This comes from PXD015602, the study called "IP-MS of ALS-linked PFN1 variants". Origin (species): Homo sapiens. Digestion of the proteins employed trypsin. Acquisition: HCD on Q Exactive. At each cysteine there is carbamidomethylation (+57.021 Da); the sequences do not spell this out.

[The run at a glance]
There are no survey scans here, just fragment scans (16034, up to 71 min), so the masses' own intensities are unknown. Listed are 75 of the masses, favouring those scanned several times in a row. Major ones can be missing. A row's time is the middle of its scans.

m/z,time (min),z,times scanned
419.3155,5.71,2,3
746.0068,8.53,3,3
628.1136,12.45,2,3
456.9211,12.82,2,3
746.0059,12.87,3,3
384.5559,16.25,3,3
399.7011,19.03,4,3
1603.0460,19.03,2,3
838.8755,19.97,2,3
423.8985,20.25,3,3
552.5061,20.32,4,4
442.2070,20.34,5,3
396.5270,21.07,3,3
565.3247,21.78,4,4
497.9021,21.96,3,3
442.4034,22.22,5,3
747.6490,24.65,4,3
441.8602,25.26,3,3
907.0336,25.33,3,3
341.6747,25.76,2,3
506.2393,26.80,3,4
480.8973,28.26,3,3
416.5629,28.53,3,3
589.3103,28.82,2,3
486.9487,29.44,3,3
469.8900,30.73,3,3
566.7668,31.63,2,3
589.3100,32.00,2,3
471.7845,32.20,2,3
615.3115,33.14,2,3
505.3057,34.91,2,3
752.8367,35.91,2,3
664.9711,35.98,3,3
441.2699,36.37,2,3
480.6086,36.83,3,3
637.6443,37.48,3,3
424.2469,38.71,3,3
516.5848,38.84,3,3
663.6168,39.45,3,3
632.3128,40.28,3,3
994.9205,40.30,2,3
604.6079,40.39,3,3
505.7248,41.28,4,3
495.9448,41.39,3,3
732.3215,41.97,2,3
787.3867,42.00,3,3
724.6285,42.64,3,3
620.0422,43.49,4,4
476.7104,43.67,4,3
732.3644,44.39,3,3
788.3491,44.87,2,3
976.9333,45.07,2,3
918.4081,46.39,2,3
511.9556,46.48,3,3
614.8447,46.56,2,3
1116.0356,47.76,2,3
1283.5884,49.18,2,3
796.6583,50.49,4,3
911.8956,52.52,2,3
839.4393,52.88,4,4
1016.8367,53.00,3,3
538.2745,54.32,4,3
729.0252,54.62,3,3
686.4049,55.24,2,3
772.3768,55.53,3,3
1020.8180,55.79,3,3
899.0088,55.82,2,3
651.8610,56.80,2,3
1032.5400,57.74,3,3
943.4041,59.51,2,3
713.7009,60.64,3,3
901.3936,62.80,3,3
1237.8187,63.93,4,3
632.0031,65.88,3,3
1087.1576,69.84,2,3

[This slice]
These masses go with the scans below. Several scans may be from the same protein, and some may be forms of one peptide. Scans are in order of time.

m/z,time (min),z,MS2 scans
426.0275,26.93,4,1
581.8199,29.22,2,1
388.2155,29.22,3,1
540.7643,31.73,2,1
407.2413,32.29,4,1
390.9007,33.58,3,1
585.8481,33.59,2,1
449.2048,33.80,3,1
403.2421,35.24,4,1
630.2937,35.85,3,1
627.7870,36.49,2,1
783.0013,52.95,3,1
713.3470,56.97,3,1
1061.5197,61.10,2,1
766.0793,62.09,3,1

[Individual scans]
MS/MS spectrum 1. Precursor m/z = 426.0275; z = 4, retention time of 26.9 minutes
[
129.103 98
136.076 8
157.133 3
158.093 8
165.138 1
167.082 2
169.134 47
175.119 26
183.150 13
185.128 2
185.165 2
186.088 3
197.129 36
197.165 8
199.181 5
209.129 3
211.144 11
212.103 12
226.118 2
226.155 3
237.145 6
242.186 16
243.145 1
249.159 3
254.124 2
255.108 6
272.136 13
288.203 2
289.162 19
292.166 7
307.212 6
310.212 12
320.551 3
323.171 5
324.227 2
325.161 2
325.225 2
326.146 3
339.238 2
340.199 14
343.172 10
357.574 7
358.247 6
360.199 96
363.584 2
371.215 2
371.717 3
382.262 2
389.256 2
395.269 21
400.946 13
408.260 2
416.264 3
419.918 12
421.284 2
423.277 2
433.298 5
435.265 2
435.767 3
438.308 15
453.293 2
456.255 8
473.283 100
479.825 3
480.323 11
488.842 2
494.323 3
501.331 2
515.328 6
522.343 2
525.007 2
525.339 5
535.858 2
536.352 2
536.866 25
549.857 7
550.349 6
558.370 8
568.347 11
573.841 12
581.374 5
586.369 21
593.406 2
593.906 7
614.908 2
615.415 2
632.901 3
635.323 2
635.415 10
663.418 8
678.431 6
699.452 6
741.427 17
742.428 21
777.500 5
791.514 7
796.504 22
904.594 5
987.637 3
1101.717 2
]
Plausible peptides:
1. KPVLKPNKPLILANR [secure]
Source protein: Small ribosomal subunit protein mS37 (CHCHD1, Q96BP2)
Marked peaks:
157.133  internal LA-CO
158.093  y1-NH3
169.134  internal PV-CO
175.119  y1
185.128  internal LA
186.088  internal AN
197.129  internal PV
209.129  b2-NH3
211.144  b4-NH3 2+
212.103  internal PN
226.155  b2
237.145  y4 2+
242.186  internal LK
243.145  internal NK
272.136  y2-NH3
289.162  y2
307.212  b3-H2O
310.212  internal PVL
324.227  internal PLI
325.225  b3
339.238  internal LKP
340.199  internal KPN
343.172  y3-NH3
360.199  y3
389.256  b7 2+
421.284  b4-NH3
438.308  b4
456.255  y4-NH3
473.283  y4
525.007  y14 3+
549.857  b10-NH3 2+
558.370  b10 2+
568.347  y10 2+
586.369  y5
614.908  b11 2+
615.415  b11 2+ isotope
663.418  internal PNKPLI
699.452  y6
777.500  b7
796.504  y7

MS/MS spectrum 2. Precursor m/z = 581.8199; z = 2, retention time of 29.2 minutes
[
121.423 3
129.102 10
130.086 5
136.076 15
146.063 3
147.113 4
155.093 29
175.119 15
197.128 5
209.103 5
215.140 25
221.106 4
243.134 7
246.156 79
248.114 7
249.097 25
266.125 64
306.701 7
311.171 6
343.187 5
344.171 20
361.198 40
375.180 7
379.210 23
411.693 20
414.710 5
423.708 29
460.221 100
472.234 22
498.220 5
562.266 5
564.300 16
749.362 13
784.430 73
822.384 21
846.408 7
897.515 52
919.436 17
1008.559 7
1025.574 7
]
Plausible peptides:
1. HQLPVNIDAR [secure]
Source protein: Ankyrin repeat domain-containing protein SOWAHC (SOWAHC, Q53LP3)
Marked peaks:
175.119  y1
197.128  internal PV
246.156  y2
248.114  b2-H2O
249.097  b2-NH3
266.125  b2
311.171  internal PVN
361.198  b3-H2O
379.210  b3
784.430  y7
897.515  y8
1025.574  y9

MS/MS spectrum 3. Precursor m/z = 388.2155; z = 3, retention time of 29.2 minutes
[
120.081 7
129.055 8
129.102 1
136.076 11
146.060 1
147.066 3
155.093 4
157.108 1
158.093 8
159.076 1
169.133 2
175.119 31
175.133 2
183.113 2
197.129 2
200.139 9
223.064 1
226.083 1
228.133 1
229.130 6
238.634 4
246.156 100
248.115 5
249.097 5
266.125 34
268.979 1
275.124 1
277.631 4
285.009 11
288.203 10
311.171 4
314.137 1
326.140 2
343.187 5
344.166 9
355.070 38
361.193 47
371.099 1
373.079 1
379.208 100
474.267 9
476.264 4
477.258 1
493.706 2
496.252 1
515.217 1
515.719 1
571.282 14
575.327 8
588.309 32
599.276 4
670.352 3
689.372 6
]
Same neutral mass as scan 2, in a different charge state and at about the same time. Shared peaks include that scan's b2, b3, y1 and y2.
Plausible peptides:
1. HQLPVNIDAR [secure]
Source protein: Ankyrin repeat domain-containing protein SOWAHC (SOWAHC, Q53LP3)
Marked peaks:
157.108  y1-H2O
158.093  y1-NH3
169.133  internal PV-CO
175.119  y1
197.129  internal PV
200.139  internal NI-CO
228.133  internal NI
229.130  y2-NH3
238.634  b4 2+
246.156  y2
248.115  b2-H2O
249.097  b2-NH3
266.125  b2
311.171  internal PVN
379.208  b3
474.267  y4
476.264  b4
571.282  y5-NH3
575.327  b5
588.309  y5
670.352  y6-NH3
689.372  b6

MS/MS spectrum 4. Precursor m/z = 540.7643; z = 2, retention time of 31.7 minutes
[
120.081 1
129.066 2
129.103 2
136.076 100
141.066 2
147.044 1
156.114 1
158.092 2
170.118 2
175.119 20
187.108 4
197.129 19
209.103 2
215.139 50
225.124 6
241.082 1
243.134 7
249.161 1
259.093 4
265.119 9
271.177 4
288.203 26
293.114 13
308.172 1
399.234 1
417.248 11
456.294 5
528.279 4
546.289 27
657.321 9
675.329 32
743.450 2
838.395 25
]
Plausible peptides:
1. ELYEEELR [secure]
Source protein: Desmin (DES, P17661)
Marked peaks:
136.076  imm Y
158.092  y1-NH3
175.119  y1
215.139  a2
225.124  b2-H2O
241.082  internal EE-H2O
243.134  b2
259.093  internal EE
265.119  internal YE-CO
271.177  y2-NH3
288.203  y2
293.114  internal YE
399.234  y3-H2O
417.248  y3
528.279  y4-H2O
546.289  y4
657.321  y5-H2O
675.329  y5
838.395  y6

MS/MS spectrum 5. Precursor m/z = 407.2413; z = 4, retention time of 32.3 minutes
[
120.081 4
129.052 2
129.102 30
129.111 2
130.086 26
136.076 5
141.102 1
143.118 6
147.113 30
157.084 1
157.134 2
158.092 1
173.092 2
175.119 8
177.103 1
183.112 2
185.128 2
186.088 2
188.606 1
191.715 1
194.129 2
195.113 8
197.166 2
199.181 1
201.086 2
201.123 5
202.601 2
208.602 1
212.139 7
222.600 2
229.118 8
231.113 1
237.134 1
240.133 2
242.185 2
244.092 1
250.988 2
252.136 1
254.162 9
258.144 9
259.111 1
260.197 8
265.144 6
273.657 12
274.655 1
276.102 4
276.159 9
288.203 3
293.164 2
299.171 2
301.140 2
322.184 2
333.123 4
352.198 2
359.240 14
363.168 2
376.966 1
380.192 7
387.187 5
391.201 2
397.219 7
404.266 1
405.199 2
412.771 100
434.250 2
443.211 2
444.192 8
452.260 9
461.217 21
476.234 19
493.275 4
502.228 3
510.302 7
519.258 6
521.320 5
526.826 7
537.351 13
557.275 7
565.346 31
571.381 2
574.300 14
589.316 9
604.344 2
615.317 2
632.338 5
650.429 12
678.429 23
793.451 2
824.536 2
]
Plausible peptides:
1. KM[Oxidation]QGILDPRPTIIK [secure]
Source protein: Gephyrin (GPHN, Q9NQX3)
Marked peaks:
129.102  y1-H2O
130.086  y1-NH3
147.113  y1
202.601  b3 2+
212.139  b2-CH4SO
222.600  b4-NH3 2+
231.113  b4 2+
242.185  y2-H2O
259.111  b2-NH3
260.197  y2
299.171  internal QGI
333.123  internal M[Oxidation]QG
397.219  b4-CH4SO
412.771  y7 2+
443.211  b4-H2O
444.192  b4-NH3
452.260  internal PRPT
461.217  b4
510.302  b5-CH4SO
526.826  y9 2+
557.275  b5-NH3
565.346  internal PRPTI
571.381  y5
574.300  b5
678.429  internal PRPTII
824.536  y7

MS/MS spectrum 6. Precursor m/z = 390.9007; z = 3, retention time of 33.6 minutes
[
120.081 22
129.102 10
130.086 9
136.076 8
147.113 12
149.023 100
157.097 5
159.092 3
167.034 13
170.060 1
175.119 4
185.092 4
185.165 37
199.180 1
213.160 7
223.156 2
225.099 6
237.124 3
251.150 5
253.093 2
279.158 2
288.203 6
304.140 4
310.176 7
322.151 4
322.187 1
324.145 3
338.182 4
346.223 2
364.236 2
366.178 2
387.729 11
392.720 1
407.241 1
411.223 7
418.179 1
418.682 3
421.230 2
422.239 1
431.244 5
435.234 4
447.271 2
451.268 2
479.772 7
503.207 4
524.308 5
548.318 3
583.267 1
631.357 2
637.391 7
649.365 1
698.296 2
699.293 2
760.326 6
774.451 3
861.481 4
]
Plausible peptides:
1. VLPSHLITYK [secure]
Source protein: Ankyrin repeat domain-containing protein SOWAHC (SOWAHC, Q53LP3)
Marked peaks:
129.102  y1-H2O
130.086  y1-NH3
136.076  imm Y
147.113  y1
185.165  a2
213.160  b2
304.140  internal PSH-H2O
310.176  y2
322.151  internal PSH
338.182  internal SHL
364.236  internal HLI
387.729  y6 2+
411.223  y3
422.239  y7-H2O 2+
431.244  y7 2+
435.234  internal LPSH
451.268  internal SHLI
479.772  y8 2+
524.308  y4
548.318  internal PSHLI
637.391  y5
649.365  internal PSHLIT
774.451  y6
861.481  y7

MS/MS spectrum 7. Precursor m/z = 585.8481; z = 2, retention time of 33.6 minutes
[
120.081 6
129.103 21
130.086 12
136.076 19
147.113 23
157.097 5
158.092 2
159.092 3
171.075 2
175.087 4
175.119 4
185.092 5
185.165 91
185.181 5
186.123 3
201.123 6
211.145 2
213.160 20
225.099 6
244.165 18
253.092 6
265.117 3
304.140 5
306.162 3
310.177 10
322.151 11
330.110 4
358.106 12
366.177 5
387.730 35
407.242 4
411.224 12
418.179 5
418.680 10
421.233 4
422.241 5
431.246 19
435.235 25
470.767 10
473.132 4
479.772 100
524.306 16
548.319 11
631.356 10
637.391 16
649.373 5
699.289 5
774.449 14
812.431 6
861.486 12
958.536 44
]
Same neutral mass as scan 6, at another charge and at about the same time. Shared peaks include scan 6's y3, y4, y5, y6, y6 2+, y7, y7 2+ and y8 2+.
Plausible peptides:
1. VLPSHLITYK [secure]
Source protein: Ankyrin repeat domain-containing protein SOWAHC (SOWAHC, Q53LP3)
Marked peaks:
129.103  y1-H2O
130.086  y1-NH3
136.076  imm Y
147.113  y1
157.097  internal PS-CO
185.092  internal PS
185.165  a2
211.145  internal LP
213.160  b2
225.099  internal SH
265.117  internal TY
304.140  internal PSH-H2O
310.177  y2
322.151  internal PSH
387.730  y6 2+
411.224  y3
422.241  y7-H2O 2+
431.246  y7 2+
435.235  internal LPSH
470.767  y8-H2O 2+
479.772  y8 2+
524.306  y4
548.319  internal PSHLI
637.391  y5
774.449  y6
861.486  y7
958.536  y8

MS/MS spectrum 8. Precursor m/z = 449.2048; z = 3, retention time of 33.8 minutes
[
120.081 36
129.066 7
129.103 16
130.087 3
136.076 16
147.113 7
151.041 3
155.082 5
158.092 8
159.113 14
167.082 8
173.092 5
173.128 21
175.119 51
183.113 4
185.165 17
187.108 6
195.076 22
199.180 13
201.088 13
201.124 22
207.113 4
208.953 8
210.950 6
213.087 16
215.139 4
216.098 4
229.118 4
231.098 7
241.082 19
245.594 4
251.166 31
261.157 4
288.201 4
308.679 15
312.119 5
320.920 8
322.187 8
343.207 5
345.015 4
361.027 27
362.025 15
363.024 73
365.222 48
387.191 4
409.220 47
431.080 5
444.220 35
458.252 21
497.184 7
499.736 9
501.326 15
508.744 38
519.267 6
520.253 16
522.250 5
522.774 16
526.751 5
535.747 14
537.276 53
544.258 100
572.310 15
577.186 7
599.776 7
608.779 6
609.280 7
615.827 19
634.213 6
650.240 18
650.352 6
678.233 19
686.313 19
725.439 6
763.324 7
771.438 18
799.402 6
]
Plausible peptides:
1. EEAENTLQSFR with a sodium ion in place of a proton (+21.982 Da); the site is not settled [probable]
Source protein: Vimentin (VIM, P08670)
Marked peaks:
120.081  imm F
158.092  y1-NH3
175.119  y1
231.098  a2
241.082  b2-H2O
312.119  b3-H2O
322.187  y2
409.220  y3
499.736  y8-H2O 2+
508.744  y8 2+
519.267  y4-H2O
520.253  y4-NH3
535.747  y9-NH3 2+
537.276  y4
544.258  y9 2+
577.186  b5-H2O
599.776  y10-H2O 2+
608.779  y10 2+
609.280  y10 2+ isotope
650.352  y5
678.233  b6-H2O

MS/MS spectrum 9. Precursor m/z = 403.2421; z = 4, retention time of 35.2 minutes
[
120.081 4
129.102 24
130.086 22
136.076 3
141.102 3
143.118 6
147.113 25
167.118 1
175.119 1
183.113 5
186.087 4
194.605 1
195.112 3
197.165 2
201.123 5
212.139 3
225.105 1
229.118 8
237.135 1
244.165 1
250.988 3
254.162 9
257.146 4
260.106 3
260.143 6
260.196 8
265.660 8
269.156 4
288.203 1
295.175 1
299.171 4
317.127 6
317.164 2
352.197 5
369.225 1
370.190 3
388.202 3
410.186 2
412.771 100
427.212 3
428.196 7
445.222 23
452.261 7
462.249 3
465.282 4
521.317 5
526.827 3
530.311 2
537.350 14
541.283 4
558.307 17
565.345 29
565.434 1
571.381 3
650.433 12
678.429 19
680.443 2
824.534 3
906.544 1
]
Compared with scan 5, this peptide measures about 16.00 Da lighter. The peaks in common include that scan's y1, y2, y5, y7, y7 2+ and y9 2+. Shifted by that mass, divided by the ion's charge: that scan's b3 2+ to 194.605, b4 to 445.222, b5 to 558.307.
Plausible peptides:
1. KMQGILDPRPTIIK [secure]
Source protein: Gephyrin (GPHN, Q9NQX3)
Marked peaks:
129.102  y1-H2O
130.086  y1-NH3
147.113  y1
186.087  internal QG
194.605  b3 2+
201.123  internal LD-CO
229.118  internal LD
254.162  internal PR
260.106  internal MQ
260.143  b2
260.196  y2
299.171  internal QGI
317.127  internal MQG
370.190  b3-H2O
388.202  b3
412.771  y7 2+
427.212  b4-H2O
428.196  b4-NH3
445.222  b4
452.261  internal PRPT
526.827  y9 2+
530.311  a5
541.283  b5-NH3
558.307  b5
565.345  internal PRPTI
571.381  y5
678.429  internal PRPTII
824.534  y7

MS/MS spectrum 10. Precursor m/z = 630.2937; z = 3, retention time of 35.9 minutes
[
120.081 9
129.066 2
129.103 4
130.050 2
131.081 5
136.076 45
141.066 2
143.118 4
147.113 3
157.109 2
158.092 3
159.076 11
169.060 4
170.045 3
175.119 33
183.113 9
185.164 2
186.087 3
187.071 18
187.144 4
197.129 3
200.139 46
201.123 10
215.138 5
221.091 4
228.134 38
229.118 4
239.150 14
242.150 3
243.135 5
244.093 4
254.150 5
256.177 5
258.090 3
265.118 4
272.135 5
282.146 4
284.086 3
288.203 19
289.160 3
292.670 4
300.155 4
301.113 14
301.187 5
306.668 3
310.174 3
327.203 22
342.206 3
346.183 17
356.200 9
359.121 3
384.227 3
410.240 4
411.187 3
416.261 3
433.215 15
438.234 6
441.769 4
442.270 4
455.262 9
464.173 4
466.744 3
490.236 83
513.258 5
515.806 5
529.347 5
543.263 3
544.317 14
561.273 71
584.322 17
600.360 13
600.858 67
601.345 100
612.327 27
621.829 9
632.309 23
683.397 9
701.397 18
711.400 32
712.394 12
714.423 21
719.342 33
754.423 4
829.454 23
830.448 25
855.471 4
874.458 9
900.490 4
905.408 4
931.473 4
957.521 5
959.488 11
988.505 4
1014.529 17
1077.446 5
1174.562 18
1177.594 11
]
Plausible peptides:
1. NLVGALDEGDGESAAGSGGGR [secure]
Source protein: Ankyrin repeat domain-containing protein SOWAHC (SOWAHC, Q53LP3)
Marked peaks:
157.109  y1-H2O
158.092  y1-NH3
175.119  y1
200.139  a2
228.134  b2
242.150  internal GAL
272.135  y3-NH3
289.160  y3
300.155  internal ALD
310.174  b3-NH3
327.203  b3
346.183  y4
359.121  internal EGDG
384.227  b4
433.215  y5
438.234  b5-NH3
455.262  b5
490.236  y6
543.263  y7-H2O
561.273  y7
632.309  y8
719.342  y9
905.408  y11
1077.446  y13
Looks chimeric with: VRPCVVYGGADIGQQIR [z=3] - b2 256.177, y2 288.203, y3 416.261, b4 513.258, y4 544.317, y5 601.345, b5 612.327, b6 711.400, y6 714.423, y7 829.454, b7 874.458, y8 900.490, b9 988.505, y10 1014.529, b11 1174.562, y11 1177.594

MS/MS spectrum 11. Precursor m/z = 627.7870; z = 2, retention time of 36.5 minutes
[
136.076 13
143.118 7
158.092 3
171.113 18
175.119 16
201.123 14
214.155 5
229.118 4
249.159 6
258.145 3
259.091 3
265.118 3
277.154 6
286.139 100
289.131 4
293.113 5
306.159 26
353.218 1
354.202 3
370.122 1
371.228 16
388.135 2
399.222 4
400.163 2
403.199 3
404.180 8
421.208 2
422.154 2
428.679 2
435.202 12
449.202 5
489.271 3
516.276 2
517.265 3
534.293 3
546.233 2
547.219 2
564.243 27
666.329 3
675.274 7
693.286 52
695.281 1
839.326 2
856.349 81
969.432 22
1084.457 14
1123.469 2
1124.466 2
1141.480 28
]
Plausible peptides:
1. LGDLYEEEMR [secure]
Source protein: Vimentin (VIM, P08670)
Marked peaks:
136.076  imm Y
143.118  a2
158.092  y1-NH3
171.113  b2
175.119  y1
201.123  internal DL-CO
229.118  internal DL
249.159  internal LY-CO
258.145  a3
259.091  internal EE
265.118  internal YE-CO
277.154  internal LY
286.139  b3
289.131  y2-NH3
293.113  internal YE
306.159  y2
370.122  internal EEE-H2O
371.228  a4
388.135  internal EEE
399.222  b4
422.154  internal YEE
428.679  y6 2+
435.202  y3
449.202  internal GDLY
546.233  y4-H2O
547.219  y4-NH3
564.243  y4
675.274  y5-H2O
693.286  y5
839.326  y6-NH3
856.349  y6
969.432  y7
1084.457  y8
1123.469  y9-H2O
1124.466  y9-H2O isotope
1141.480  y9

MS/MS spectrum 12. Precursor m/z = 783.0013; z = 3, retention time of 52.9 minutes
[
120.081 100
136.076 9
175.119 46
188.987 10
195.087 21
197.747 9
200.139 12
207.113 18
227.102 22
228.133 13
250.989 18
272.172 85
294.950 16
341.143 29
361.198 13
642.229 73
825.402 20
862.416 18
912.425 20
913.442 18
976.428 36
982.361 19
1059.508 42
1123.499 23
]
Plausible peptides:
1. GHSACEPENLEFSSFM[Oxidation]FWR [probable]
Source protein: RNA-binding protein NOB1 (NOB1, Q9ULX3)
Marked peaks:
120.081  imm F
175.119  y1
195.087  b2
200.139  internal NL-CO
227.102  internal EP
228.133  internal NL
341.143  internal PEN
361.198  y2
642.229  b6
825.402  y6-CH4SO
976.428  y7
982.361  b9
1059.508  y8-CH4SO
1123.499  y8

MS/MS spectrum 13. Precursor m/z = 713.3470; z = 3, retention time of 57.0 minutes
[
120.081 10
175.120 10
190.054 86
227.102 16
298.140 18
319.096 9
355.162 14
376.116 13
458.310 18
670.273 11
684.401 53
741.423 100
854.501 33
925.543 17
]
Plausible peptides:
1. [Acetyl]-M[Oxidation]EGPAEWGPEAALGPEAVLR [probable]
Source protein: Ankyrin repeat domain-containing protein SOWAHC (SOWAHC, Q53LP3)
Marked peaks:
175.120  y1
190.054  b1
227.102  internal PE
298.140  internal PAE
319.096  b2
355.162  internal EGPA
376.116  b3
458.310  y4
684.401  y6
741.423  y7
854.501  y8
925.543  y9

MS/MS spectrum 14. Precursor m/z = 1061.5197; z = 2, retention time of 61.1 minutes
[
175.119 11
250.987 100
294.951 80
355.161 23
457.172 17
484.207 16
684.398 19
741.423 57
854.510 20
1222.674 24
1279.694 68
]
Compared with scan 13, the neutral mass is about 15.99 Da lighter. The peaks in common include that scan's y1, y6, y7 and y8.
Plausible peptides:
1. [Acetyl]-MEGPAEWGPEAALGPEAVLR [probable]
Source protein: Ankyrin repeat domain-containing protein SOWAHC (SOWAHC, Q53LP3)
Marked peaks:
175.119  y1
355.161  internal EGPA
457.172  b4
684.398  y6
741.423  y7
854.510  y8
1222.674  y12
1279.694  y13

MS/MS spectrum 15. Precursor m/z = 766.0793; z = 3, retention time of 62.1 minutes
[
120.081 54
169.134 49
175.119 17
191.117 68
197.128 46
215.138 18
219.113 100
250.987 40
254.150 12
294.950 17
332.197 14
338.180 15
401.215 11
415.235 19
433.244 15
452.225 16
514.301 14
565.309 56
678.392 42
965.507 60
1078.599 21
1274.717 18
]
Plausible peptides:
1. AFITVLEM[Oxidation]TPVLGTEIINYR [secure]
Source protein: Gephyrin (GPHN, Q9NQX3)
Marked peaks:
120.081  imm F
169.134  internal PV-CO
175.119  y1
191.117  a2
197.128  internal PV
215.138  internal IT
219.113  b2
332.197  b3
338.180  y2
415.235  b4-H2O
433.244  b4
452.225  y3
514.301  b5-H2O
565.309  y4
678.392  y5
965.507  y8
1078.599  y9
1274.717  y11

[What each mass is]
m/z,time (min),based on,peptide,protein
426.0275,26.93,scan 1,KPVLKPNKPLILANR,CHCHD1
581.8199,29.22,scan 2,HQLPVNIDAR,SOWAHC
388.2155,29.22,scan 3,HQLPVNIDAR,SOWAHC
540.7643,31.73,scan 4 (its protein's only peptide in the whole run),ELYEEELR,DES (rests on one peptide)
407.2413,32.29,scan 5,KM[Oxidation]QGILDPRPTIIK,GPHN
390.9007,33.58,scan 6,VLPSHLITYK,SOWAHC
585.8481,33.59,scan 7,VLPSHLITYK,SOWAHC
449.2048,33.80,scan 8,"EEAENTLQSFR and a sodium ion in place of a proton (+21.982 Da), position not fixed by the fragments",VIM
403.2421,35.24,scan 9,KMQGILDPRPTIIK,GPHN
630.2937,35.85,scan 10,NLVGALDEGDGESAAGSGGGR,SOWAHC
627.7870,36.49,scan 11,LGDLYEEEMR,VIM
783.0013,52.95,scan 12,GHSACEPENLEFSSFM[Oxidation]FWR,NOB1
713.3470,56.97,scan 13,[Acetyl]-M[Oxidation]EGPAEWGPEAALGPEAVLR,SOWAHC
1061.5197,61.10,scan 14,[Acetyl]-MEGPAEWGPEAALGPEAVLR,SOWAHC
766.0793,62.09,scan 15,AFITVLEM[Oxidation]TPVLGTEIINYR,GPHN

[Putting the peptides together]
- Scans 2, 3, 6, 7, 10, 13 and 14: 4 peptides of Ankyrin repeat domain-containing protein SOWAHC (SOWAHC, Q53LP3). These scans cover residues 1-20, 328-337, 392-412 and 418-427 of its 525 residues.
- Scans 5, 9 and 15: 2 peptides of Gephyrin (GPHN, Q9NQX3). These scans cover residues 329-348 and 645-658 of its 736 residues.
- Scans 8 and 11: 2 peptides of Vimentin (VIM, P08670). These scans cover residues 146-155 and 197-207 of its 466 residues.